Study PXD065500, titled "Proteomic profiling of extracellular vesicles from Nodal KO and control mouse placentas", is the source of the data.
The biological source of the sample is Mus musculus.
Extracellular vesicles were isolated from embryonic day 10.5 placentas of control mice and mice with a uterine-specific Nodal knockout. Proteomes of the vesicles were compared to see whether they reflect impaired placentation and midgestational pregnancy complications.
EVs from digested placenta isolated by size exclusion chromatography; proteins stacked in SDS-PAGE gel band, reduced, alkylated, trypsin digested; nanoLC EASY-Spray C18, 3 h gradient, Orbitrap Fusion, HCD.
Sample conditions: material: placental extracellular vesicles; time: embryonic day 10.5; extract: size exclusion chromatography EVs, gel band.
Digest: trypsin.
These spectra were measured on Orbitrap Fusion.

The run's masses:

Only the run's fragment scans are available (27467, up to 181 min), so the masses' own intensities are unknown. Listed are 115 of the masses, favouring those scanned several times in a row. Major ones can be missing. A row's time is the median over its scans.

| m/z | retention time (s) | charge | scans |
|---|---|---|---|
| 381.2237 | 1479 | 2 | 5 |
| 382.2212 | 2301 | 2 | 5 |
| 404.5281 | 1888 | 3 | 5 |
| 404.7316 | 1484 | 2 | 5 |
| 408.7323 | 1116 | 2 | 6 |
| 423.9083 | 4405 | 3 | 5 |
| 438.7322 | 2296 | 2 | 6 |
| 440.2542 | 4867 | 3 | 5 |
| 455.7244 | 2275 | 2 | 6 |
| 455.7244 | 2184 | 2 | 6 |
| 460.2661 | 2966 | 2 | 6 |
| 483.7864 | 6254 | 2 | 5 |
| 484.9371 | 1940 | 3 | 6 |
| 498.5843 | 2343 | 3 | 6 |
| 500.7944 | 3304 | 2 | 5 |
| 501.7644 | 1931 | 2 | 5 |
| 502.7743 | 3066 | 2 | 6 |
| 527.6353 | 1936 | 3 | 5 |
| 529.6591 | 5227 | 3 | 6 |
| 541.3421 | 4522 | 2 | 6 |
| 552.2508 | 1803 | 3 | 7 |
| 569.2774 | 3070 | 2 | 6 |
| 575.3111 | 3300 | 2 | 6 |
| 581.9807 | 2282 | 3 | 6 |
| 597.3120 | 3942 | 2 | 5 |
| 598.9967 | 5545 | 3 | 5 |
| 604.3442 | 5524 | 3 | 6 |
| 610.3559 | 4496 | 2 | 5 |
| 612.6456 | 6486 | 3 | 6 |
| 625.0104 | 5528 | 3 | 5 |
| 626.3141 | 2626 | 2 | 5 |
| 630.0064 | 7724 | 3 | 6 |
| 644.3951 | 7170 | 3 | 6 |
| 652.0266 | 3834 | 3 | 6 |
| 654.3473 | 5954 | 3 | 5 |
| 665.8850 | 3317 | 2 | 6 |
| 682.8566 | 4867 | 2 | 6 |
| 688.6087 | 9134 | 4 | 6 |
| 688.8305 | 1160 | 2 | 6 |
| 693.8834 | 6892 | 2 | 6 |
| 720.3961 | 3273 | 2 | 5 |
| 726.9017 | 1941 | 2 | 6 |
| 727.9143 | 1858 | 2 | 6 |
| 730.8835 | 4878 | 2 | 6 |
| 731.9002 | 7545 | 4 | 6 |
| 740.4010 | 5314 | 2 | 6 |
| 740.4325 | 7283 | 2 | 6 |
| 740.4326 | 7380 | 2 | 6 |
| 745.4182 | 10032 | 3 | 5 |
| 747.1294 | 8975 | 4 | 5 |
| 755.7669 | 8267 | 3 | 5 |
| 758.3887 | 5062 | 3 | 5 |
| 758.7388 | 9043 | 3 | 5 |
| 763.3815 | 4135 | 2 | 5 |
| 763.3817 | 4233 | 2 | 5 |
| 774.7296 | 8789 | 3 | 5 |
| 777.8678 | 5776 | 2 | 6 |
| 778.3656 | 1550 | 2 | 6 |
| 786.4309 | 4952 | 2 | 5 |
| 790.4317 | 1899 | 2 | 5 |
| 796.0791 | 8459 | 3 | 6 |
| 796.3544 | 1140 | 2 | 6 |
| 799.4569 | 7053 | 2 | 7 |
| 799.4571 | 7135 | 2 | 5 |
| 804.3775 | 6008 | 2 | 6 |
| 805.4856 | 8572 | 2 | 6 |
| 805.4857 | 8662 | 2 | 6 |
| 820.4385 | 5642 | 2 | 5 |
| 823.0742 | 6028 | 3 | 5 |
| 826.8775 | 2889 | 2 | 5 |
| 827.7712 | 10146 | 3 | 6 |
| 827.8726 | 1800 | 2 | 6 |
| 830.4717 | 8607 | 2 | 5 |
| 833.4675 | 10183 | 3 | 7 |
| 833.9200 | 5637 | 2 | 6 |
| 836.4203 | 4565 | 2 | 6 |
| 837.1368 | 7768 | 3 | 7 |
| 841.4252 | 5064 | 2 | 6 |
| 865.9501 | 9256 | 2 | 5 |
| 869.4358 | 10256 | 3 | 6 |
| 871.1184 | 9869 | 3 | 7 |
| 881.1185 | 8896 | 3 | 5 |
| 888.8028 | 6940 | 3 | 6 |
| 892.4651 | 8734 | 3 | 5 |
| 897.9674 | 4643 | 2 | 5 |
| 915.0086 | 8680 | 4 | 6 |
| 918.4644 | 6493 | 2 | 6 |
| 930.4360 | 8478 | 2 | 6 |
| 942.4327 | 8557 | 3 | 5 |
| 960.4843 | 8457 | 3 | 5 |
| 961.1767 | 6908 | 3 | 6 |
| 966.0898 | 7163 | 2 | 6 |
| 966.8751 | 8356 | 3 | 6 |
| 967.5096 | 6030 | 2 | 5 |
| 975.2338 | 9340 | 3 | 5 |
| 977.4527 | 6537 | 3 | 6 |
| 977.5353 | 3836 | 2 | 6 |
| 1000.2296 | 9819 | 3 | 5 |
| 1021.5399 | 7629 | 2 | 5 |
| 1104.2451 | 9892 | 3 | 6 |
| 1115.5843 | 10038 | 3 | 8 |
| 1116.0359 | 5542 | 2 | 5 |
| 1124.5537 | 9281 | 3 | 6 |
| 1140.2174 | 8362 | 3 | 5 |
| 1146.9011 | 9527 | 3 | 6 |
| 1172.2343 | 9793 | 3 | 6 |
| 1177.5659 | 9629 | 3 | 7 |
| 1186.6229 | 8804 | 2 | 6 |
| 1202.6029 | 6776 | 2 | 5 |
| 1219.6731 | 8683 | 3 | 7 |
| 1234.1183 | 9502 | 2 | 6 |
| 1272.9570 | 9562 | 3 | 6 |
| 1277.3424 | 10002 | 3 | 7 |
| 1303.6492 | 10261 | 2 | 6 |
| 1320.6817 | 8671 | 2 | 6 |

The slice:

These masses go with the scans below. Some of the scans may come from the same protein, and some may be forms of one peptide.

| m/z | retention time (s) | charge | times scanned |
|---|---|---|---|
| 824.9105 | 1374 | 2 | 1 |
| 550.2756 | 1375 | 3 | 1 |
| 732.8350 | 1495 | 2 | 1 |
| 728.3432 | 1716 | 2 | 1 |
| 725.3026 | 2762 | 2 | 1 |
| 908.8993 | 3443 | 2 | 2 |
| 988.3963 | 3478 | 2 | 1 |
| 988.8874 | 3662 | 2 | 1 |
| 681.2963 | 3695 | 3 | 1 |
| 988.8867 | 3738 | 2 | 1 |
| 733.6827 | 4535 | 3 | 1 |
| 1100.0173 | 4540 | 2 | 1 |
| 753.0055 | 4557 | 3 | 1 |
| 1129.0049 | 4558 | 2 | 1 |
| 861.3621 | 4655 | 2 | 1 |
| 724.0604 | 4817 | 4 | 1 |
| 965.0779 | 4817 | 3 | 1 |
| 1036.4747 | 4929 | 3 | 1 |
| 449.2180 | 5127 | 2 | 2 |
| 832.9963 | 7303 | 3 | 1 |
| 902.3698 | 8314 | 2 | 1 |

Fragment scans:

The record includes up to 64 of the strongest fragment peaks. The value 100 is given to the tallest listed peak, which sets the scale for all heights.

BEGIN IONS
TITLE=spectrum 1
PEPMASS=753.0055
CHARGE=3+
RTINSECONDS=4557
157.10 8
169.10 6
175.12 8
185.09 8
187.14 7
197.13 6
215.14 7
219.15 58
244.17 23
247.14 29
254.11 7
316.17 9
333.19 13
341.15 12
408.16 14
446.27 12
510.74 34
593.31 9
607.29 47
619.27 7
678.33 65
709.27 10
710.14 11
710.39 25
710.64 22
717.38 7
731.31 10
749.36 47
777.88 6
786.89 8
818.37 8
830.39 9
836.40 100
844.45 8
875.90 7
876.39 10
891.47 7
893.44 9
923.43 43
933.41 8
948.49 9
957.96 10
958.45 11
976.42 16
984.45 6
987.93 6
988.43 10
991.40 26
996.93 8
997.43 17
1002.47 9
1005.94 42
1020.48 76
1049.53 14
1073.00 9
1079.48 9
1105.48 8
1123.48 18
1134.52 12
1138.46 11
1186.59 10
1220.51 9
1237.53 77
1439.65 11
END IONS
Assigned peaks: {"y1 +R": 175.12, "y3 +AS": 333.19, "y4 +L": 446.27, "y5 +C[+58.0055]": 607.29, "y6 +A": 678.33, "y7 +A": 749.36, "y8 +S": 836.40, "y9 +S": 923.43, "y10 +P": 1020.48, "y10++": 510.74, "y11 +N": 1134.52, "y14 +GTF": 1439.65, "y17++ +SSH": 875.90, "y19++ +C[+58.0055]V": 1005.94, "y20++ +F": 1079.48, "b2 +VF": 247.14, "b3 +C[+58.0055]": 408.16, "b9": 976.42, "b10 +F": 1123.48, "b11 +N": 1237.53, "b11++": 619.27, "y3-NH3": 316.17, "y10-H2O": 1002.47, "y19-H2O++": 996.93, "y19-NH3++": 997.43, "b10-H2O": 1105.48, "b11-NH3": 1220.51, "a2": 219.15, "int(PS-CO)": 157.10, "int(PS)": 185.09, "y17++ 13C": 876.39}
Best hit: VFC[+58.0055]VSSHGTFNPSSAAC[+58.0055]LASR (high)
Protein: Laminin subunit alpha-5 (Lama5, Q61001)

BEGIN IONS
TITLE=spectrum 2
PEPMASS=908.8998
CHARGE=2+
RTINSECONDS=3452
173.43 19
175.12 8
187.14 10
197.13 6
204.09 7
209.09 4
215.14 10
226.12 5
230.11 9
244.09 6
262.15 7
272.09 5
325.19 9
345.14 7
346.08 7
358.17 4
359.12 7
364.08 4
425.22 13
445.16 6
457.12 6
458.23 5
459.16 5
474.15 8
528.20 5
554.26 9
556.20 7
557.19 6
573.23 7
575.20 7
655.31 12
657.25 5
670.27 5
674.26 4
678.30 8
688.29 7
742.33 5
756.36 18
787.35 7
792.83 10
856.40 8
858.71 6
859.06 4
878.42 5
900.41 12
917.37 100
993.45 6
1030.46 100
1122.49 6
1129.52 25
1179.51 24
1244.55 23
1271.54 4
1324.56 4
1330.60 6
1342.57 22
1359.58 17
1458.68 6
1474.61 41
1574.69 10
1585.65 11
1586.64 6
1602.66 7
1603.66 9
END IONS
Assigned peaks: {"y1 +R": 175.12, "y2 +S": 262.15, "y3 +Y": 425.22, "y4 +E": 554.26, "y5 +T": 655.31, "y6 +T": 756.36, "y7 +C[+58.0055]": 917.37, "y8 +I": 1030.46, "y9 +V": 1129.52, "y10 +D": 1244.55, "y11 +D": 1359.58, "y12 +D": 1474.61, "y13 +Q": 1602.66, "b2 +IT": 215.14, "b4 +QD": 458.23, "b6 +DD": 688.29, "b7 +V": 787.35, "y11-NH3": 1342.57, "y13-NH3": 1585.65, "y13-H2O++": 792.83, "b2-H2O": 197.13, "b3-H2O": 325.19, "b6-H2O": 670.27, "a2": 187.14, "int(TQ)": 230.11, "int(QD)": 244.09, "int(TQD)": 345.14, "int(QDD)": 359.12, "int(DDDV)": 445.16, "int(QDDD)": 474.15, "y13-NH3 13C": 1586.64, "y13 13C": 1603.66}
Best hit: ITQDDDVIC[+58.0055]TTEYSR (high)
Protein: Laminin subunit alpha-5 (Lama5, Q61001)

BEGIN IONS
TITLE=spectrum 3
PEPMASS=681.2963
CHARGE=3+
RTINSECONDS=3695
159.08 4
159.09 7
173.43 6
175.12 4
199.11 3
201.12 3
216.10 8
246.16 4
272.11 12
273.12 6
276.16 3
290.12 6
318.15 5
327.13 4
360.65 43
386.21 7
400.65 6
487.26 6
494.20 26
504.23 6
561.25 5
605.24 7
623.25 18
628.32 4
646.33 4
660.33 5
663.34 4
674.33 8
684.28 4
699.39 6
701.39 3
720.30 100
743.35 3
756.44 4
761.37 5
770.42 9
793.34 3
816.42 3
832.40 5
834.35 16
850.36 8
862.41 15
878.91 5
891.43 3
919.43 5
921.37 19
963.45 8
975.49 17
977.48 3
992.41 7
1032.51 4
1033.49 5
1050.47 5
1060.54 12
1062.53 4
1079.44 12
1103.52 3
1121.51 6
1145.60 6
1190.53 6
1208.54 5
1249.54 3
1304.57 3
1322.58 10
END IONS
Assigned peaks: {"y1 +R": 175.12, "y2 +T": 276.16, "y4 +GC[+58.0055]": 494.20, "y5 +E": 623.25, "y6 +P": 720.30, "y6++": 360.65, "y7 +N": 834.35, "y8 +S": 921.37, "y9 +A": 992.41, "y10 +S": 1079.44, "y12 +GL": 1249.54, "b2 +C[+58.0055]K": 290.12, "b6": 793.34, "b7 +G": 850.36, "b8 +L": 963.45, "b9 +S": 1050.47, "b10 +A": 1121.51, "b10++": 561.25, "b11 +S": 1208.54, "b12 +N": 1322.58, "y5-H2O": 605.24, "b2-H2O": 272.11, "b10-H2O": 1103.52, "b11-H2O": 1190.53, "b12-H2O": 1304.57, "int(SA)": 159.08, "int(LS)": 201.12, "int(ASN)": 273.12, "int(PGY)": 318.15, "int(PGYW)": 504.23, "int(PGYWGL)": 674.33, "immonium W": 159.09}
Best hit: C[+58.0055]KPGYWGLSASNPEGC[+58.0055]TR (high)
Protein: Laminin subunit alpha-5 (Lama5, Q61001)

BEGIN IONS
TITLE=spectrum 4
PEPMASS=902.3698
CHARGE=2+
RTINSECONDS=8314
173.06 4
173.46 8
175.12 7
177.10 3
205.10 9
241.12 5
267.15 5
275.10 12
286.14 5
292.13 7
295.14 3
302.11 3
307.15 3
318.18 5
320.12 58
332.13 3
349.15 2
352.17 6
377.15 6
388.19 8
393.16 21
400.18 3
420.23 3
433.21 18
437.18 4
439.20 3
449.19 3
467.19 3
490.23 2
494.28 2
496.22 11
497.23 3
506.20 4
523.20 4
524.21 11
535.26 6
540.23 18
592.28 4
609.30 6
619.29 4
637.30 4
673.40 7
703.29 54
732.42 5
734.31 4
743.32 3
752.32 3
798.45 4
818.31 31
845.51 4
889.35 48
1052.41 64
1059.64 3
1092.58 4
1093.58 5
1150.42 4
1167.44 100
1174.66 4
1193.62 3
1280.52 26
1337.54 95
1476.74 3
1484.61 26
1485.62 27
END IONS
Assigned peaks: {"y1 +R": 175.12, "y3 +GC[+58.0055]": 393.16, "y4 +F": 540.23, "y5 +Y": 703.29, "y6 +D": 818.31, "y7 +A": 889.35, "y8 +Y": 1052.41, "y9 +D": 1167.44, "y10 +L": 1280.52, "y11 +G": 1337.54, "y12 +F": 1484.61, "b2 +DG": 173.06, "b3 +F": 320.12, "b4 +F": 467.19, "b5 +G": 524.21, "b6 +L": 637.30, "b7 +D": 752.32, "y4-NH3": 523.20, "y9-NH3": 1150.42, "b3-H2O": 302.11, "b5-H2O": 506.20, "b6-H2O": 619.29, "b7-H2O": 734.31, "a3": 292.13, "a4": 439.20, "a5": 496.22, "a6": 609.30, "int(GF-CO)": 177.10, "int(GF)": 205.10, "int(FF-CO)": 267.15, "int(GLD)": 286.14, "int(FF)": 295.14, "int(FGL)": 318.18, "int(GFF)": 352.17, "int(FGLD)": 433.21, "a5 13C": 497.23, "y12 13C": 1485.62}
Best hit: DGFFGLDYADYFGC[+58.0055]R (high)
Protein: Laminin subunit alpha-5 (Lama5, Q61001)

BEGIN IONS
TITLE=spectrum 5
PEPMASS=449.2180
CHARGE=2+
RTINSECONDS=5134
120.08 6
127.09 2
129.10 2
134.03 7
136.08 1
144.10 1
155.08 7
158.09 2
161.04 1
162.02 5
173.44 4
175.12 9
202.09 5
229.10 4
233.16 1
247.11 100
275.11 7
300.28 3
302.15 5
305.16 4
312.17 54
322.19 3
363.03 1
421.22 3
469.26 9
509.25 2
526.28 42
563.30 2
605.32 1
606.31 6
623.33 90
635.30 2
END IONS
Assigned peaks: {"y1 +R": 175.12, "y2 +F": 322.19, "y3 +F": 469.26, "y4 +G": 526.28, "y5 +P": 623.33, "y5++": 312.17, "b2 +C[+58.0055]L": 275.11, "y1-NH3": 158.09, "y2-NH3": 305.16, "y4-NH3": 509.25, "y5-NH3": 606.31, "a1": 134.03, "a2": 247.11, "int(PG-CO)": 127.09, "int(PG)": 155.08, "int(PGF)": 302.15, "immonium F": 120.08}
Best hit: C[+58.0055]LPGFFR (high)
Protein: Laminin subunit alpha-5 (Lama5, Q61001)

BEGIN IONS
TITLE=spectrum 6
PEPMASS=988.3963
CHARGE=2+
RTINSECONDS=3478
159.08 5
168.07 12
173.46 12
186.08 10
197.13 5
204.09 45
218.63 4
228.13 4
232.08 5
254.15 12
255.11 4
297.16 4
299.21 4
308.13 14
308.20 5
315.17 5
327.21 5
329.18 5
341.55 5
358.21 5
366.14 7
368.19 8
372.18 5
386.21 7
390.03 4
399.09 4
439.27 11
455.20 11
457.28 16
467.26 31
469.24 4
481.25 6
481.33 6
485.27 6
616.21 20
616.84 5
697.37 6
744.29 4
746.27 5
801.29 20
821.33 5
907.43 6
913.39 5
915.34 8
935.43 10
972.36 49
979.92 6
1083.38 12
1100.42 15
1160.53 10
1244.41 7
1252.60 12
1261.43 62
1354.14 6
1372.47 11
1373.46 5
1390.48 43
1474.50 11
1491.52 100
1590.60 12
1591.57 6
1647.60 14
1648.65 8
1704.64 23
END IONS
Assigned peaks: {"y2 +C[+58.0055]K": 308.13, "y3 +F": 455.20, "y4 +C[+58.0055]": 616.21, "y6 +GQ": 801.29, "y7 +N": 915.34, "y8 +G": 972.36, "y9 +Q": 1100.42, "y10 +C[+58.0055]": 1261.43, "y11 +E": 1390.48, "y12 +T": 1491.52, "y12++": 746.27, "y13 +V": 1590.60, "y14 +G": 1647.60, "y15 +G": 1704.64, "b2 +GT": 159.08, "b4 +LG": 329.18, "b5 +G": 386.21, "b6 +V": 485.27, "y9-NH3": 1083.38, "y10-NH3": 1244.41, "y11-H2O": 1372.47, "y11-NH3": 1373.46, "y12-NH3": 1474.50, "b3-H2O": 254.15, "b5-H2O": 368.19, "b6-H2O": 467.26, "a5": 358.21, "a6": 457.28, "int(GGVT)": 315.17, "int(LGGV)": 327.21}
Best hit: GTLGGVTEC[+58.0055]QGNGQC[+58.0055]FC[+58.0055]K (high)
Protein: Laminin subunit alpha-5 (Lama5, Q61001)

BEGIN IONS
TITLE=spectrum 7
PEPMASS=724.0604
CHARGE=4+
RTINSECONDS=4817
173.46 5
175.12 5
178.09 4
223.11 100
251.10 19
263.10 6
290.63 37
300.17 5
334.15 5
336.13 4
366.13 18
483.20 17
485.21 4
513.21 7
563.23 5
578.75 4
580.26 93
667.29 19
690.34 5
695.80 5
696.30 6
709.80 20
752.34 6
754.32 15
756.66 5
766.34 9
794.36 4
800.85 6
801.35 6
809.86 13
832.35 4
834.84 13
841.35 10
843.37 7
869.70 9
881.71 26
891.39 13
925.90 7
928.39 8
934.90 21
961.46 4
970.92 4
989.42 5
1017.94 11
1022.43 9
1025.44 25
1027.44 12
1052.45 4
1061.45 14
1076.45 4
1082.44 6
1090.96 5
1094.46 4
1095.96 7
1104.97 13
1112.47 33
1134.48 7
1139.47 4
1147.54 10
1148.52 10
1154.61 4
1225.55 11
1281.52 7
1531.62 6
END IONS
Assigned peaks: {"y1 +R": 175.12, "y2 +C[+58.0055]": 336.13, "y3 +F": 483.20, "y4 +P": 580.26, "y4++": 290.63, "y5 +S": 667.29, "y5++": 334.15, "y6 +S": 754.32, "y7 +S": 841.35, "y8 +S": 928.39, "y9 +P": 1025.44, "y10 +S": 1112.47, "y11 +I": 1225.55, "y18++": 1022.43, "y19++ +H": 1090.96, "y20++ +S": 1134.48, "y20+++": 756.66, "y22+++ +FI": 843.37, "y23+++ +D": 881.71, "b2 +SY": 251.10, "b3 +D": 366.13, "b9": 1082.44, "b13": 1531.62, "b14++ +H": 834.84, "b15++ +I": 891.39, "b16++ +S": 934.90, "y4-NH3": 563.23, "y10-H2O": 1094.46, "b16-H2O++": 925.90, "b18-H2O++": 1017.94, "b19-H2O++": 1061.45, "b20-H2O++": 1104.97, "a2": 223.11, "int(DF)": 263.10}
Best hit: SYDFISHC[+58.0055]ATQGYHISPSSSSPFC[+58.0055]R (high)
Protein: Laminin subunit alpha-5 (Lama5, Q61001)

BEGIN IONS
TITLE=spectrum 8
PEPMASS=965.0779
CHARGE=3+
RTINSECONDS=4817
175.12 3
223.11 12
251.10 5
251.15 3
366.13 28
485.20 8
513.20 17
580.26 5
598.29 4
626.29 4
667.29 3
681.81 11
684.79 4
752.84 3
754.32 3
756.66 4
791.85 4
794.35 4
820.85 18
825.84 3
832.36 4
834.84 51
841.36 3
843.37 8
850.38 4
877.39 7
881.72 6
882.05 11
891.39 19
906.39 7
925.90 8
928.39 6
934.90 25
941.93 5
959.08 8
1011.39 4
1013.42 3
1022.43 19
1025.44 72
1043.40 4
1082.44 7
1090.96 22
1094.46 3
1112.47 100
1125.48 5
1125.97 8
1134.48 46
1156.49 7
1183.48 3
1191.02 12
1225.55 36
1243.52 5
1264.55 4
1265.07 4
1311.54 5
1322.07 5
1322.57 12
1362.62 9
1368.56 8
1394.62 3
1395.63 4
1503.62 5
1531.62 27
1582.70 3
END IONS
Same neutral mass as scan 7, in a different charge state and at about the same time. Shared peaks include that scan's y9, y10, y11, y18++, y19++, y20++, y22+++ and y23+++.
Assigned peaks: {"y1 +R": 175.12, "y4 +PFC[+58.0055]": 580.26, "y5 +S": 667.29, "y6 +S": 754.32, "y7 +S": 841.36, "y8 +S": 928.39, "y9 +P": 1025.44, "y10 +S": 1112.47, "y11 +I": 1225.55, "y12 +H": 1362.62, "y12++": 681.81, "y14 +GY": 1582.70, "y14++": 791.85, "y17++ +ATQ": 941.93, "y18++ +C[+58.0055]": 1022.43, "y19++ +H": 1090.96, "y20++ +S": 1134.48, "y21++ +I": 1191.02, "y22++ +F": 1264.55, "y22+++": 843.37, "y23++ +D": 1322.07, "y23+++": 881.72, "b2 +SY": 251.10, "b3 +D": 366.13, "b4 +F": 513.20, "b5 +I": 626.29, "b7 +SH": 850.38, "b8 +C[+58.0055]": 1011.39, "b9 +A": 1082.44, "b10 +T": 1183.48, "b11 +Q": 1311.54, "b12 +G": 1368.56, "b12++": 684.79, "b13 +Y": 1531.62, "b14++ +H": 834.84, "b15++ +I": 891.39, "b16++ +S": 934.90, "y10-H2O": 1094.46, "y18-H2O++": 1013.42, "y20-H2O++": 1125.48, "y20-NH3++": 1125.97, "b7-H2O": 832.36, "b14-H2O++": 825.84, "b16-H2O++": 925.90, "a2": 223.11, "a4": 485.20, "a5": 598.29, "a13": 1503.62, "precursor-H2O+++": 959.08, "int(HI)": 251.15, "y23+++ 13C": 882.05, "y22++ 13C": 1265.07, "y23++ 13C": 1322.57}
Best hit: SYDFISHC[+58.0055]ATQGYHISPSSSSPFC[+58.0055]R (high)
Protein: Laminin subunit alpha-5 (Lama5, Q61001)

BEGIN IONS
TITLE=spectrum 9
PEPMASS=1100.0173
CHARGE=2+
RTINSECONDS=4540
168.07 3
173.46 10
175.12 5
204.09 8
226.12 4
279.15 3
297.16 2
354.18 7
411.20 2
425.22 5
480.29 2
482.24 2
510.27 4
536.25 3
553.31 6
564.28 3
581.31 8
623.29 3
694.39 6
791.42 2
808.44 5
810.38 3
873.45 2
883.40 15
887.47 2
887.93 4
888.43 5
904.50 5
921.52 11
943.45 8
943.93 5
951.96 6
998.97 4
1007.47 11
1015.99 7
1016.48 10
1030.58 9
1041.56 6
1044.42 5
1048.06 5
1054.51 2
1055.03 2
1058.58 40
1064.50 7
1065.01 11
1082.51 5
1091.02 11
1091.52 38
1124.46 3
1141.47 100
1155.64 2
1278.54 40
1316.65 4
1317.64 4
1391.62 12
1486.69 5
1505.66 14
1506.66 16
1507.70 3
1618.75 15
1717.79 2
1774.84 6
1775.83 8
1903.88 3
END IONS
Assigned peaks: {"y1 +R": 175.12, "y4 +SLC[+58.0055]": 536.25, "y5 +S": 623.29, "y7 +PY": 883.40, "y8 +C[+58.0055]": 1044.42, "y9 +P": 1141.47, "y10 +H": 1278.54, "y11 +L": 1391.62, "y12 +N": 1505.66, "y13 +L": 1618.75, "y15 +GV": 1774.84, "y15++": 887.93, "y16++ +Q": 951.96, "y17++ +Q": 1015.99, "y18++ +P": 1064.50, "b3 +APQ": 297.16, "b4 +Q": 425.22, "b5 +G": 482.24, "b6 +V": 581.31, "b7 +L": 694.39, "b8 +N": 808.44, "b9 +L": 921.52, "b10 +H": 1058.58, "b11 +P": 1155.64, "b12 +C[+58.0055]": 1316.65, "y9-NH3": 1124.46, "y16-NH3++": 943.45, "y17-NH3++": 1007.47, "b3-H2O": 279.15, "b6-NH3": 564.28, "b8-NH3": 791.42, "b9-NH3": 904.50, "b10-NH3": 1041.56, "a6": 553.31, "a10": 1030.58, "precursor-H2O++": 1091.02, "precursor-NH3++": 1091.52, "int(PQ)": 226.12, "int(PQQ)": 354.18, "int(PQQG)": 411.20, "int(PQQGV)": 510.27, "y15++ 13C": 888.43, "y16-NH3++ 13C": 943.93, "y17++ 13C": 1016.48, "y18++ 13C": 1065.01, "b12 13C": 1317.64, "y12 13C": 1506.66, "y15 13C": 1775.83}
Best hit: APQQGVLNLHPC[+58.0055]PYSSLC[+58.0055]R (high)
Protein: Laminin subunit alpha-5 (Lama5, Q61001)

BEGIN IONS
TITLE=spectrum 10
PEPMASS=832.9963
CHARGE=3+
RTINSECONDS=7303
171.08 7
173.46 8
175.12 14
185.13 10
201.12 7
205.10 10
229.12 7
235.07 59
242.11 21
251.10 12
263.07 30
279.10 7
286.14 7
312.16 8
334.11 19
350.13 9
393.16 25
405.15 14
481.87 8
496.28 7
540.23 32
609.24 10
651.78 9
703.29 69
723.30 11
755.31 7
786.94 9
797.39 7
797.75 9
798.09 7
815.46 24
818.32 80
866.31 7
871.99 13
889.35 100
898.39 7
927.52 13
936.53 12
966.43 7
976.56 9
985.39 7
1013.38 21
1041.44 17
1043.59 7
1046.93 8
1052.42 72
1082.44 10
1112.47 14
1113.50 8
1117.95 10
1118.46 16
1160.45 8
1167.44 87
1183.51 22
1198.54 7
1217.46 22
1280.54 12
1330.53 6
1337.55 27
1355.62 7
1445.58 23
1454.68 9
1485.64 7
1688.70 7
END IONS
Compared with scan 4, this peptide measures about 693.24 Da heavier. The peaks in common include that scan's y4, y5, y6, y7, y8, y9, y10 and y11. Moved by the same mass: that scan's b2 to 866.31 (b8 here), b3 to 1013.38 (b9 here), b4 to 1160.45 (b10 here), b5 to 1217.46 (b11 here), b6 to 1330.53 (b12 here).
Assigned peaks: {"y1 +R": 175.12, "y3 +GC[+58.0055]": 393.16, "y4 +F": 540.23, "y5 +Y": 703.29, "y6 +D": 818.32, "y7 +A": 889.35, "y8 +Y": 1052.42, "y9 +D": 1167.44, "y10 +L": 1280.54, "y11 +G": 1337.55, "y14 +GFF": 1688.70, "y16++ +KD": 966.43, "y17++ +C[+58.0055]": 1046.93, "y18++ +A": 1082.44, "y19++ +A": 1117.95, "b2 +TC[+58.0055]": 263.07, "b3 +A": 334.11, "b4 +A": 405.15, "b8": 866.31, "b9 +F": 1013.38, "b10 +F": 1160.45, "b11 +G": 1217.46, "b11++": 609.24, "b12 +L": 1330.53, "b13 +D": 1445.58, "b13++": 723.30, "a2": 235.07, "a9": 985.39, "int(LD-CO)": 201.12, "int(GF)": 205.10, "int(LD)": 229.12, "int(DY-CO)": 251.10, "int(DY)": 279.10, "int(GLD)": 286.14, "int(DYA)": 350.13, "y19++ 13C": 1118.46}
Best hit: TC[+58.0055]AAC[+58.0055]KDGFFGLDYADYFGC[+58.0055]R (high)
Protein: Laminin subunit alpha-5 (Lama5, Q61001)

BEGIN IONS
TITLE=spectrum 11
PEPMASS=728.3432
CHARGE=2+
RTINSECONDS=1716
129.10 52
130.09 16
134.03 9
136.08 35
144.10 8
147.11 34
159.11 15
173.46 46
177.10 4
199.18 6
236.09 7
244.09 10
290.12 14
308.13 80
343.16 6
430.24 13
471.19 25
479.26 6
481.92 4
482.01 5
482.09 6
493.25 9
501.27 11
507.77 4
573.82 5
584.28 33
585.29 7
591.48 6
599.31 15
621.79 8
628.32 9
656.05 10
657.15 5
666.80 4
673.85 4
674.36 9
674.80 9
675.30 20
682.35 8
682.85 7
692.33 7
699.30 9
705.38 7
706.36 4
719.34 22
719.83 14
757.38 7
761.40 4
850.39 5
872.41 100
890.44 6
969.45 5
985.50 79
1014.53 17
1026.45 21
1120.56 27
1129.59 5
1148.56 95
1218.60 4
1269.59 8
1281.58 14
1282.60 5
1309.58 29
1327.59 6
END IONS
Assigned peaks: {"y1 +K": 147.11, "y2 +C[+58.0055]": 308.13, "y3 +Y": 471.19, "y4 +L": 584.28, "y5 +D": 699.30, "y8 +PTE": 1026.45, "y10 +SR": 1269.59, "b4": 430.24, "b7 +PTE": 757.38, "b8 +D": 872.41, "b9 +L": 985.50, "b9++": 493.25, "b10 +Y": 1148.56, "b11 +C[+58.0055]": 1309.58, "y1-H2O": 129.10, "y1-NH3": 130.09, "y2-H2O": 290.12, "a2": 159.11, "a10": 1120.56, "a11": 1281.58, "precursor-H2O++": 719.34, "precursor-NH3++": 719.83, "immonium Y": 136.08, "y4 13C": 585.29, "a11 13C": 1282.60}
Best hit: SVSRPTEDLYC[+58.0055]K (high)
Protein: Laminin subunit alpha-5 (Lama5, Q61001)

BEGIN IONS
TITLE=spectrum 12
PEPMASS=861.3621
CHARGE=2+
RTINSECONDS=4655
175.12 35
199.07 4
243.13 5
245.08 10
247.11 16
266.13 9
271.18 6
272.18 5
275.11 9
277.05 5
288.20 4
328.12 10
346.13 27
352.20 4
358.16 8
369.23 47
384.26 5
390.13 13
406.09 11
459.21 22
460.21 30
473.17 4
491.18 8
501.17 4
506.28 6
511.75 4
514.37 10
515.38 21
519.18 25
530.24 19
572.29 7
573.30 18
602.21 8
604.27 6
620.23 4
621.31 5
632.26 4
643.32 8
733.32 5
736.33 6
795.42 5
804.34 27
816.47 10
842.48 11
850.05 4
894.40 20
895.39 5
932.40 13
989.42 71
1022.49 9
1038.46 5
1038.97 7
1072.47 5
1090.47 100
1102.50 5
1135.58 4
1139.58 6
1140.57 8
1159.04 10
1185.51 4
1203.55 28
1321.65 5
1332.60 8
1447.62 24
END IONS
Assigned peaks: {"y1 +R": 175.12, "y3 +PP": 369.23, "y4 +C[+58.0055]": 530.24, "y5 +I": 643.32, "y6 +C[+58.0055]": 804.34, "y7 +Q": 932.40, "y8 +G": 989.42, "y9 +T": 1090.47, "y10 +L": 1203.55, "y11 +E": 1332.60, "y12 +D": 1447.62, "b2 +LC[+58.0055]": 275.11, "b3 +D": 390.13, "b4 +E": 519.18, "b5 +L": 632.26, "y3-NH3": 352.20, "y9-H2O": 1072.47, "b4-H2O": 501.17, "a2": 247.11, "a4": 491.18, "a5": 604.27, "int(EL)": 243.13, "int(DE)": 245.08, "int(C[+58.0055]D)": 277.05, "int(DEL)": 358.16, "int(C[+58.0055]DE)": 406.09, "int(DELT)": 459.21}
Best hit: LC[+58.0055]DELTGQC[+58.0055]IC[+58.0055]PPR (high)
Protein: Laminin subunit alpha-5 (Lama5, Q61001)

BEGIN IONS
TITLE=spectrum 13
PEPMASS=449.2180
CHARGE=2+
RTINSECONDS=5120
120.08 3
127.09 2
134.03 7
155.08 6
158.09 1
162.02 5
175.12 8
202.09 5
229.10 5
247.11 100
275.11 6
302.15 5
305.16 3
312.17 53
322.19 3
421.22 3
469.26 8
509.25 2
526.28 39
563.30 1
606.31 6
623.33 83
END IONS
Same precursor as scan 5 and at about the same time. Recurring here: that scan's b2, y1, y2, y3, y4, y5 and y5++.
Assigned peaks: {"y1 +R": 175.12, "y2 +F": 322.19, "y3 +F": 469.26, "y4 +G": 526.28, "y5 +P": 623.33, "y5++": 312.17, "b2 +C[+58.0055]L": 275.11, "y1-NH3": 158.09, "y2-NH3": 305.16, "y4-NH3": 509.25, "y5-NH3": 606.31, "a1": 134.03, "a2": 247.11, "int(PG-CO)": 127.09, "int(PG)": 155.08, "int(PGF)": 302.15, "immonium F": 120.08}
Best hit: C[+58.0055]LPGFFR (high)
Protein: Laminin subunit alpha-5 (Lama5, Q61001)

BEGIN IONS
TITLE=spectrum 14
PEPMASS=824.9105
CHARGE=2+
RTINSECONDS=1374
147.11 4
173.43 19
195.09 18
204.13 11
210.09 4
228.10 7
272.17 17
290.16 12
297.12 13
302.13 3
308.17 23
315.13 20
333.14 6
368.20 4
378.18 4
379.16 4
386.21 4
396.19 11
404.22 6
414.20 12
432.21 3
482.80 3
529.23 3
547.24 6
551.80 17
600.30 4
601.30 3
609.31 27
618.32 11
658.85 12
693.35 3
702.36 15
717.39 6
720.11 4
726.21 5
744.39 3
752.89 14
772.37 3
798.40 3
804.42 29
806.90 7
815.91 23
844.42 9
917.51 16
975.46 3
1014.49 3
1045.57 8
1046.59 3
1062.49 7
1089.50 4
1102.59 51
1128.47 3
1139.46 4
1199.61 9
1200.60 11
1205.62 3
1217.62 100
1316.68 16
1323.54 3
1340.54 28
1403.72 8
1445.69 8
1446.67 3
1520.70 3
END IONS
Assigned peaks: {"y1 +K": 147.11, "y2 +G": 204.13, "y5 +REE": 618.32, "y6 +V": 717.39, "y7 +S": 804.42, "y8 +I": 917.51, "y9 +Q": 1045.57, "y10 +G": 1102.59, "y10++": 551.80, "y11 +N[Deamidated]": 1217.62, "y11++": 609.31, "y13 +SV": 1403.72, "y13++": 702.36, "y14++ +T": 752.89, "b4": 333.14, "b5 +V": 432.21, "b6 +N[Deamidated]": 547.24, "b14": 1445.69, "y5-NH3": 601.30, "y11-H2O": 1199.61, "y11-NH3": 1200.60, "b3-H2O": 228.10, "b4-H2O": 315.13, "b5-H2O": 414.20, "b6-H2O": 529.23, "a5": 404.22, "precursor-H2O++": 815.91, "int(SVN[Deamidated])": 302.13, "int(GQIS)": 386.21, "y9 13C": 1046.59, "b14 13C": 1446.67}
Best hit: GSTSVN[Deamidated]GQISVREEGK (very high)
Protein: Laminin subunit alpha-5 (Lama5, Q61001)

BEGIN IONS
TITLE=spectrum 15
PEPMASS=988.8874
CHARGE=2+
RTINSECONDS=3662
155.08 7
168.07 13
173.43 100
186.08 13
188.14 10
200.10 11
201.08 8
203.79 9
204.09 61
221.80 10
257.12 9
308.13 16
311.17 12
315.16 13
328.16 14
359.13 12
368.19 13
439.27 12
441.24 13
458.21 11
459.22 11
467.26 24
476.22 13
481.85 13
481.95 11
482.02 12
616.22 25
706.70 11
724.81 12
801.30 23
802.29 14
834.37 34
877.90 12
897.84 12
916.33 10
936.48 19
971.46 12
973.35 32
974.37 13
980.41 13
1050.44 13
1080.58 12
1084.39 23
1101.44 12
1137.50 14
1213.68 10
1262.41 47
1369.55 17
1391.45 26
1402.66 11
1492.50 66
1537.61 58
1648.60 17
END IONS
Compared with scan 6, this peptide measures about 0.98 Da heavier. Shared peaks include that scan's y2, y4 and y6. Moved by the same mass: that scan's y7 to 916.33, y8 to 973.35, y10 to 1262.41, y11 to 1391.45, y12 to 1492.50.
Assigned peaks: {"y2 +C[+58.0055]K": 308.13, "y4 +C[+58.0055]F": 616.22, "y6 +GQ": 801.30, "y7 +N[+0.9840]": 916.33, "y8 +G": 973.35, "y9 +Q": 1101.44, "y10 +C[+58.0055]": 1262.41, "y11 +E": 1391.45, "y12 +T": 1492.50, "y14 +GV": 1648.60, "y9-NH3": 1084.39, "b4-H2O": 311.17, "b5-H2O": 368.19, "b6-H2O": 467.26, "precursor-NH3++": 980.41, "int(GGVT)": 315.16, "y6 13C": 802.29}
Best hit: GTLGGVTEC[+58.0055]QGN[+0.9840]GQC[+58.0055]FC[+58.0055]K (high)
Protein: Laminin subunit alpha-5 (Lama5, Q61001)

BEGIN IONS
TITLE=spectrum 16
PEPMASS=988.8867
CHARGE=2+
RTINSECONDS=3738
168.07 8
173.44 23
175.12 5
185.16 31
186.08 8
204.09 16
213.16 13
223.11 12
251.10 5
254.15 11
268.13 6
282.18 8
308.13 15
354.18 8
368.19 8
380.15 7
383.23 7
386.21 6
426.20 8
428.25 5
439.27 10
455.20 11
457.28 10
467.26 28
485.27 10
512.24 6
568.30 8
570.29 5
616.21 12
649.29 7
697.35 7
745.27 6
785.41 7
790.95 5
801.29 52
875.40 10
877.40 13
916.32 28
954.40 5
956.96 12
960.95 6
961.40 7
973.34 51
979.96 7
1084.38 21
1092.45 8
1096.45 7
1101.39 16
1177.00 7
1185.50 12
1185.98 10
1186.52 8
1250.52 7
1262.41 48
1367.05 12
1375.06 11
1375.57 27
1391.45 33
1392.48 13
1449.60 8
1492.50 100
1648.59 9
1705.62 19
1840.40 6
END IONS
The same precursor as scan 15. Shared peaks include scan 15's y4, y6, y7, y8, y10, y11, y12 and y14.
Assigned peaks: {"y2 +C[+58.0055]K": 308.13, "y3 +F": 455.20, "y4 +C[+58.0055]": 616.21, "y6 +GQ": 801.29, "y7 +N[+0.9840]": 916.32, "y8 +G": 973.34, "y9 +Q": 1101.39, "y10 +C[+58.0055]": 1262.41, "y11 +E": 1391.45, "y12 +T": 1492.50, "y14 +GV": 1648.59, "y15 +G": 1705.62, "b5": 386.21, "b6 +V": 485.27, "y9-NH3": 1084.38, "b3-H2O": 254.15, "b5-H2O": 368.19, "b6-H2O": 467.26, "b7-H2O": 568.30, "b8-H2O": 697.35, "a6": 457.28}
Best hit: GTLGGVTEC[+58.0055]QGN[+0.9840]GQC[+58.0055]FC[+58.0055]K (high)
Protein: Laminin subunit alpha-5 (Lama5, Q61001)

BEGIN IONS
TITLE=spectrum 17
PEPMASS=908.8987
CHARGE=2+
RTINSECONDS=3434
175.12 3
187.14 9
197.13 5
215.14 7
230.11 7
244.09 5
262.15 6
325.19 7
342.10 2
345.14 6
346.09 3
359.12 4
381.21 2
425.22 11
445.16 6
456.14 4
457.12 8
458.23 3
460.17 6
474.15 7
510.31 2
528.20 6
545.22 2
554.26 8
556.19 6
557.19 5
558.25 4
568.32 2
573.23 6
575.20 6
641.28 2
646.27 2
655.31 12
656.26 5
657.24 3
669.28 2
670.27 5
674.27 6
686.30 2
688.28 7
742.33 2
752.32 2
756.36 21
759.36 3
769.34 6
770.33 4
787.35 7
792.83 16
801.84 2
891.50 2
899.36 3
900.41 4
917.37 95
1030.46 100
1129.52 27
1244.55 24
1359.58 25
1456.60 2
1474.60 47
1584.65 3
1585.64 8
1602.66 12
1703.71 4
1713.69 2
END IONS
Same precursor as scan 2 and at about the same time. The peaks in common include scan 2's y6, y7, y8, y9, y10, y11, y12 and y13.
Assigned peaks: {"y1 +R": 175.12, "y2 +S": 262.15, "y3 +Y": 425.22, "y4 +E": 554.26, "y5 +T": 655.31, "y6 +T": 756.36, "y7 +C[+58.0055]": 917.37, "y8 +I": 1030.46, "y9 +V": 1129.52, "y10 +D": 1244.55, "y11 +D": 1359.58, "y12 +D": 1474.60, "y13 +Q": 1602.66, "y13++": 801.84, "y14 +T": 1703.71, "b2 +IT": 215.14, "b4 +QD": 458.23, "b6 +DD": 688.28, "b7 +V": 787.35, "y7-H2O": 899.36, "y12-H2O": 1456.60, "y13-H2O": 1584.65, "y13-NH3": 1585.64, "y13-H2O++": 792.83, "b2-H2O": 197.13, "b3-H2O": 325.19, "b6-H2O": 670.27, "b7-H2O": 769.34, "b7-NH3": 770.33, "a2": 187.14, "a7": 759.36, "int(TQ)": 230.11, "int(QD)": 244.09, "int(TQD)": 345.14, "int(DDD)": 346.09, "int(QDD)": 359.12, "int(DDDV)": 445.16, "int(TQDD)": 460.17, "int(QDDD)": 474.15}
Best hit: ITQDDDVIC[+58.0055]TTEYSR (high)
Protein: Laminin subunit alpha-5 (Lama5, Q61001)

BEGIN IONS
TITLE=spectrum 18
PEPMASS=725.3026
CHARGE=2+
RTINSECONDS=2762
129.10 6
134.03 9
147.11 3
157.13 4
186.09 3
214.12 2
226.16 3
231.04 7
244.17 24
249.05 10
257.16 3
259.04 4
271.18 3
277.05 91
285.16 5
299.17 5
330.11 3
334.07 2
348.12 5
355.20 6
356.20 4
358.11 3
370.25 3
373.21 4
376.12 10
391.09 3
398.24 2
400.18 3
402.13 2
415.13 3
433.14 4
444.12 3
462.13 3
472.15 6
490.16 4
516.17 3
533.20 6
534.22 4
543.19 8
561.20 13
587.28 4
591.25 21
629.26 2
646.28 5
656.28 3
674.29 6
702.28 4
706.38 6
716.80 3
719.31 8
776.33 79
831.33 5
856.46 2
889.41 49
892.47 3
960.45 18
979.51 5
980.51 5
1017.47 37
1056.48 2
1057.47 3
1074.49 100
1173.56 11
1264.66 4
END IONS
Assigned peaks: {"y1 +K": 147.11, "y2 +P": 244.17, "y3 +E": 373.21, "y4 +C[+58.0055]": 534.22, "y5 +G": 591.25, "y6 +Q": 719.31, "y7 +G": 776.33, "y8 +L": 889.41, "y9 +A": 960.45, "y10 +G": 1017.47, "y11 +G": 1074.49, "y12 +V": 1173.56, "y12++": 587.28, "b2 +C[+58.0055]D": 277.05, "b3 +V": 376.12, "b4 +G": 433.14, "b5 +G": 490.16, "b6 +A": 561.20, "b7 +L": 674.29, "y1-H2O": 129.10, "y2-H2O": 226.16, "y3-H2O": 355.20, "y6-NH3": 702.28, "y11-H2O": 1056.48, "y11-NH3": 1057.47, "b2-H2O": 259.04, "b3-H2O": 358.11, "b4-H2O": 415.13, "b5-H2O": 472.15, "b6-H2O": 543.19, "b7-H2O": 656.28, "a1": 134.03, "a2": 249.05, "a3": 348.12, "a6": 533.20, "int(GQ)": 186.09, "int(VGG)": 214.12, "int(VGGA)": 285.16}
Best hit: C[+58.0055]DVGGALGQGC[+58.0055]EPK (high)
Protein: Laminin subunit alpha-5 (Lama5, Q61001)
Another precursor seems to contribute: AIGGGLSSVGGGSSTIK/2 at m/z 724.39, with b4 299.17, b5 356.20, y8 706.38, b11 856.46, y10 892.47, y11 979.51

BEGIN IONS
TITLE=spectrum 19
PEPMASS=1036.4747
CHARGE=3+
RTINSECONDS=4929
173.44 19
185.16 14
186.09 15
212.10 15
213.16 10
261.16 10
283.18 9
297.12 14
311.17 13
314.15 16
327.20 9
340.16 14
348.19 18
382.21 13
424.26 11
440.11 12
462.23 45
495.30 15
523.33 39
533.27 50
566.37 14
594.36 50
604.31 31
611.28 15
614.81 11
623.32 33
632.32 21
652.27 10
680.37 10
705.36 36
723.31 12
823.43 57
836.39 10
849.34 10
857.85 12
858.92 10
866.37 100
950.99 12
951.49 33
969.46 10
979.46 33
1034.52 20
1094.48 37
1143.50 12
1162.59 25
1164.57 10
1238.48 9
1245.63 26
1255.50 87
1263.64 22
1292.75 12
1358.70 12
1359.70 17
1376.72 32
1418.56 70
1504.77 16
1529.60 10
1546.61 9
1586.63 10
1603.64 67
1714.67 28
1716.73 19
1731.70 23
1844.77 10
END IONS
Assigned peaks: {"y2 +NK": 261.16, "y3 +S": 348.19, "y4 +N": 462.23, "y5 +A": 533.27, "y6 +A": 604.31, "y7 +T": 705.36, "y8 +C[+58.0055]": 866.37, "y9 +I": 979.46, "y10 +D": 1094.48, "y11 +C[+58.0055]": 1255.50, "y12 +Y": 1418.56, "y13 +Q": 1546.61, "y14 +G": 1603.64, "y15 +Q": 1731.70, "b2 +LV": 213.16, "b4 +GG": 327.20, "b5 +P": 424.26, "b6 +V": 523.33, "b7 +A": 594.36, "b10 +GGD": 823.43, "b13 +PNQ": 1162.59, "b14 +T": 1263.64, "b15 +I": 1376.72, "b16 +Q": 1504.77, "y8-NH3": 849.34, "y13-NH3": 1529.60, "y14-NH3": 1586.63, "y15-NH3": 1714.67, "b14-H2O": 1245.63, "b15-H2O": 1358.70, "b15-NH3": 1359.70, "a2": 185.16, "a7": 566.37, "int(QG)": 186.09, "int(PN)": 212.10, "int(VGGP)": 311.17, "int(QGQ)": 314.15, "int(PNQ)": 340.16, "int(PVAGG)": 382.21, "int(YC[+58.0055]D)": 440.11}
Best hit: LVGGPVAGGDPNQTIQGQYC[+58.0055]DIC[+58.0055]TAANSNK (high)
Protein: Laminin subunit alpha-5 (Lama5, Q61001)

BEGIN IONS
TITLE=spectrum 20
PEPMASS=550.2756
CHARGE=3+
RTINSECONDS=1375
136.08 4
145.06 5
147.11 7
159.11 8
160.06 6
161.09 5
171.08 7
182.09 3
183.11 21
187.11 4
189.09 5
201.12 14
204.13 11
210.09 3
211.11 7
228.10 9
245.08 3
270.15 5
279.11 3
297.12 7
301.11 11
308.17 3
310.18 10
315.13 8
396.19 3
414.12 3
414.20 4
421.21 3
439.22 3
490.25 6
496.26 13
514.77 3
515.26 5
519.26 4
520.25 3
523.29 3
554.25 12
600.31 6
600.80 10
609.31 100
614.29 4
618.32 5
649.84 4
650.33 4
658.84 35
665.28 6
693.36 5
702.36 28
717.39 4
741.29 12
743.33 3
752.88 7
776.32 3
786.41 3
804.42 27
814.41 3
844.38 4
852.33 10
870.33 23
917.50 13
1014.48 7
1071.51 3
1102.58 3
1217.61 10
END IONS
Assigned peaks: {"y1 +K": 147.11, "y2 +G": 204.13, "y5 +REE": 618.32, "y6 +V": 717.39, "y7 +S": 804.42, "y8 +I": 917.50, "y9++ +Q": 523.29, "y10 +G": 1102.58, "y11 +N[Deamidated]": 1217.61, "y11++": 609.31, "y13++ +SV": 702.36, "y14++ +T": 752.88, "b2 +GS": 145.06, "y2-NH3": 187.11, "y5-H2O": 600.31, "y7-H2O": 786.41, "y9-NH3++": 514.77, "y11-NH3++": 600.80, "y13-H2O++": 693.36, "b3-H2O": 228.10, "b4-H2O": 315.13, "b5-H2O": 414.20, "b11-NH3": 1014.48, "int(ST-CO)": 161.09, "int(ST-H2O)": 171.08, "int(IS-H2O)": 183.11, "int(ST)": 189.09, "int(IS)": 201.12, "int(N[Deamidated]GQ)": 301.11}
Best hit: GSTSVN[Deamidated]GQISVREEGK (low)
Protein: Laminin subunit alpha-5 (Lama5, Q61001), if the peptide is right

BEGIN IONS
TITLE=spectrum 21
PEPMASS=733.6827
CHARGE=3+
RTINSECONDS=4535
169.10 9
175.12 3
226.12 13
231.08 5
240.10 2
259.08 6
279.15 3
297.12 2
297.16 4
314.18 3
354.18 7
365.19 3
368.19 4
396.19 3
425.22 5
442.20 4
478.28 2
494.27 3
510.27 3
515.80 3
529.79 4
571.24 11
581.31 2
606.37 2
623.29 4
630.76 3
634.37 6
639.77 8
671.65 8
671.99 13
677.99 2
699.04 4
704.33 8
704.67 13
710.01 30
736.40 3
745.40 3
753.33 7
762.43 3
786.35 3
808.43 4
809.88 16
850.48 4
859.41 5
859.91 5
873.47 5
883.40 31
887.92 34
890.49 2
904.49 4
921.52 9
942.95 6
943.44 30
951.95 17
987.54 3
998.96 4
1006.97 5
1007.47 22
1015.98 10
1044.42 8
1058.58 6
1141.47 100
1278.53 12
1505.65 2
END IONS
The same neutral mass as scan 9, at another charge and at about the same time. Recurring here: that scan's y7, y8, y9, y10, y12, y15++, y16++ and y17++.
Assigned peaks: {"y1 +R": 175.12, "y6": 786.35, "y7 +P": 883.40, "y7++": 442.20, "y8 +C[+58.0055]": 1044.42, "y9 +P": 1141.47, "y9++": 571.24, "y10 +H": 1278.53, "y10++": 639.77, "y12 +NL": 1505.65, "y12++": 753.33, "y13++ +L": 809.88, "y14++ +V": 859.41, "y15++ +G": 887.92, "y16++ +Q": 951.95, "y17++ +Q": 1015.98, "y18+++ +P": 710.01, "b2 +AP": 169.10, "b3 +Q": 297.16, "b4 +Q": 425.22, "b6 +GV": 581.31, "b8 +LN": 808.43, "b9 +L": 921.52, "b10 +H": 1058.58, "b10++": 529.79, "y10-H2O++": 630.76, "y16-H2O++": 942.95, "y16-NH3++": 943.44, "y17-H2O++": 1006.97, "y17-NH3++": 1007.47, "b3-H2O": 279.15, "b9-NH3": 904.49, "int(PQ)": 226.12, "int(PC[+58.0055]-CO)": 231.08, "int(PC[+58.0055])": 259.08, "int(PQQ)": 354.18, "int(NLH)": 365.19, "int(LNLH)": 478.28, "int(PQQGV)": 510.27, "y14++ 13C": 859.91}
Best hit: APQQGVLNLHPC[+58.0055]PYSSLC[+58.0055]R (high)
Protein: Laminin subunit alpha-5 (Lama5, Q61001)

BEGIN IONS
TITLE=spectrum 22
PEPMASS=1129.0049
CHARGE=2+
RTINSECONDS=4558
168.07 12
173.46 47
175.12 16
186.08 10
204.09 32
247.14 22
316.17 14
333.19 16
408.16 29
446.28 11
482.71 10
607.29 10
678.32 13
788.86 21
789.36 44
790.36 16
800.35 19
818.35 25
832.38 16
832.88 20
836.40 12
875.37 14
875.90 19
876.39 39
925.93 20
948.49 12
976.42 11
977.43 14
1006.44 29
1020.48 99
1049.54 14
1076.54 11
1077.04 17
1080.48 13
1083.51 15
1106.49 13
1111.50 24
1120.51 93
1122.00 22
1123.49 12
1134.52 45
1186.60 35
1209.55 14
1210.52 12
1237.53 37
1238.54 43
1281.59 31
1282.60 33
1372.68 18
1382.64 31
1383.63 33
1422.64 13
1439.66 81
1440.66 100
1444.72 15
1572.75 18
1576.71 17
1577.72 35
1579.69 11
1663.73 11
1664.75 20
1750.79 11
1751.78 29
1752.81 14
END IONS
The same neutral mass as scan 1, at another charge and at about the same time. Recurring here: that scan's y4, y5, y6, y8, y10, y11, y14 and y17++.
Assigned peaks: {"y1 +R": 175.12, "y3 +AS": 333.19, "y4 +L": 446.28, "y5 +C[+58.0055]": 607.29, "y6 +A": 678.32, "y8 +SA": 836.40, "y10 +PS": 1020.48, "y11 +N": 1134.52, "y12 +F": 1281.59, "y13 +T": 1382.64, "y14 +G": 1439.66, "y15 +H": 1576.71, "y15++": 788.86, "y16++ +S": 832.38, "y17 +S": 1750.79, "y17++": 875.90, "b2 +VF": 247.14, "b3 +C[+58.0055]": 408.16, "b7": 818.35, "b8 +G": 875.37, "b9 +T": 976.42, "b10 +F": 1123.49, "b11 +N": 1237.53, "b15": 1579.69, "b15++": 790.36, "y3-NH3": 316.17, "y14-NH3": 1422.64, "b7-H2O": 800.35, "a11": 1209.55, "y16++ 13C": 832.88, "b11 13C": 1238.54, "y12 13C": 1282.60, "y13 13C": 1383.63, "y14 13C": 1440.66}
Best hit: VFC[+58.0055]VSSHGTFNPSSAAC[+58.0055]LASR (high)
Protein: Laminin subunit alpha-5 (Lama5, Q61001)

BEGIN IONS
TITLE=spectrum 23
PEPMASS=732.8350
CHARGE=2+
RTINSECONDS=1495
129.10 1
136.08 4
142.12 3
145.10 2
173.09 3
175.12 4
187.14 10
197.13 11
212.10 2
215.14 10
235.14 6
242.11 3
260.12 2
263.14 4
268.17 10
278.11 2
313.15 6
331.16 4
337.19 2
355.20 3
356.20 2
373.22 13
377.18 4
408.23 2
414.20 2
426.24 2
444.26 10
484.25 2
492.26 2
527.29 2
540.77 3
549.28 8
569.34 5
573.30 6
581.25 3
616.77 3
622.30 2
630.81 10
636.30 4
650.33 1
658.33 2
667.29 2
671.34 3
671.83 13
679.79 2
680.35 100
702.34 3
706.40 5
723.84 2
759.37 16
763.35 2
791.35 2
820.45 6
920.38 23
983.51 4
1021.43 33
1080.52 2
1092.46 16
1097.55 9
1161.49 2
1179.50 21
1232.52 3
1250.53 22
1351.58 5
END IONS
Assigned peaks: {"y1 +R": 175.12, "y5": 573.30, "y6 +E": 702.34, "y7 +G": 759.37, "y8 +C[+58.0055]": 920.38, "y11 +SAT": 1179.50, "y12 +A": 1250.53, "y13 +T": 1351.58, "b2 +IT": 215.14, "b10": 1021.43, "b11 +A": 1092.46, "y3-NH3": 356.20, "y11-H2O": 1161.49, "y11-H2O++": 581.25, "y12-H2O": 1232.52, "y12-H2O++": 616.77, "y13-H2O++": 667.29, "b2-H2O": 197.13, "b3-H2O": 268.17, "b4-H2O": 355.20, "b5-H2O": 426.24, "b6-H2O": 527.29, "a2": 187.14, "precursor-H2O++": 723.84, "int(TA-CO)": 145.10, "int(TA)": 173.09, "int(TAS-H2O)": 242.11, "int(TAS)": 260.12, "int(TASA)": 331.16}
Best hit: ITASATC[+58.0055]GEEAPTR (high)
Protein: Laminin subunit alpha-5 (Lama5, Q61001)

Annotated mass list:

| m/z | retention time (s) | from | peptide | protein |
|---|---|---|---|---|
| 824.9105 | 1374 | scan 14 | GSTSVN[Deamidated]GQISVREEGK | Lama5 |
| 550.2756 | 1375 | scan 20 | GSTSVN[Deamidated]GQISVREEGK (only a guess) | Lama5, if the peptide is right |
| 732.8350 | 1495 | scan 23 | ITASATC[+58.0055]GEEAPTR | Lama5 |
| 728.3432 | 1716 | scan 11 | SVSRPTEDLYC[+58.0055]K | Lama5 |
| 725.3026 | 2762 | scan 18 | C[+58.0055]DVGGALGQGC[+58.0055]EPK | Lama5 |
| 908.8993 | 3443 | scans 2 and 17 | ITQDDDVIC[+58.0055]TTEYSR | Lama5 |
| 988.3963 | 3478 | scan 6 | GTLGGVTEC[+58.0055]QGNGQC[+58.0055]FC[+58.0055]K | Lama5 |
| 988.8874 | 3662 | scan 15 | GTLGGVTEC[+58.0055]QGN[+0.9840]GQC[+58.0055]FC[+58.0055]K | Lama5 |
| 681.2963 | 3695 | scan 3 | C[+58.0055]KPGYWGLSASNPEGC[+58.0055]TR | Lama5 |
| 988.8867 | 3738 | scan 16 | GTLGGVTEC[+58.0055]QGN[+0.9840]GQC[+58.0055]FC[+58.0055]K | Lama5 |
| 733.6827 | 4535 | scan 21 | APQQGVLNLHPC[+58.0055]PYSSLC[+58.0055]R | Lama5 |
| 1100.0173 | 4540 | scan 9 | APQQGVLNLHPC[+58.0055]PYSSLC[+58.0055]R | Lama5 |
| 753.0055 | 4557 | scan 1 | VFC[+58.0055]VSSHGTFNPSSAAC[+58.0055]LASR | Lama5 |
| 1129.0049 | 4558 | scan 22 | VFC[+58.0055]VSSHGTFNPSSAAC[+58.0055]LASR | Lama5 |
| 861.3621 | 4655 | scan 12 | LC[+58.0055]DELTGQC[+58.0055]IC[+58.0055]PPR | Lama5 |
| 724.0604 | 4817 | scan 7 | SYDFISHC[+58.0055]ATQGYHISPSSSSPFC[+58.0055]R | Lama5 |
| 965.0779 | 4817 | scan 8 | SYDFISHC[+58.0055]ATQGYHISPSSSSPFC[+58.0055]R | Lama5 |
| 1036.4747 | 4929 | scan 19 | LVGGPVAGGDPNQTIQGQYC[+58.0055]DIC[+58.0055]TAANSNK | Lama5 |
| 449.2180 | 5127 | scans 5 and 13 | C[+58.0055]LPGFFR | Lama5 |
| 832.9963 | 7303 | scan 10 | TC[+58.0055]AAC[+58.0055]KDGFFGLDYADYFGC[+58.0055]R | Lama5 |
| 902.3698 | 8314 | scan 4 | DGFFGLDYADYFGC[+58.0055]R | Lama5 |

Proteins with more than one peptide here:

- Scans 1, 2, 3, 4, 5, 6, 7, 8, 9, 10, 11, 12, 13, 14, 15, 16, 17, 18, 19, 21, 22 and 23: 15 peptides of Laminin subunit alpha-5 (Lama5, Q61001). These scans cover residues 63-118, 212-226, 413-419, 764-781, 788-805, 812-832, 836-849, 943-958, 1139-1157, 1209-1229, 1402-1426 and 1495-1508 of its 3718 residues. Scan 20 may belong here too.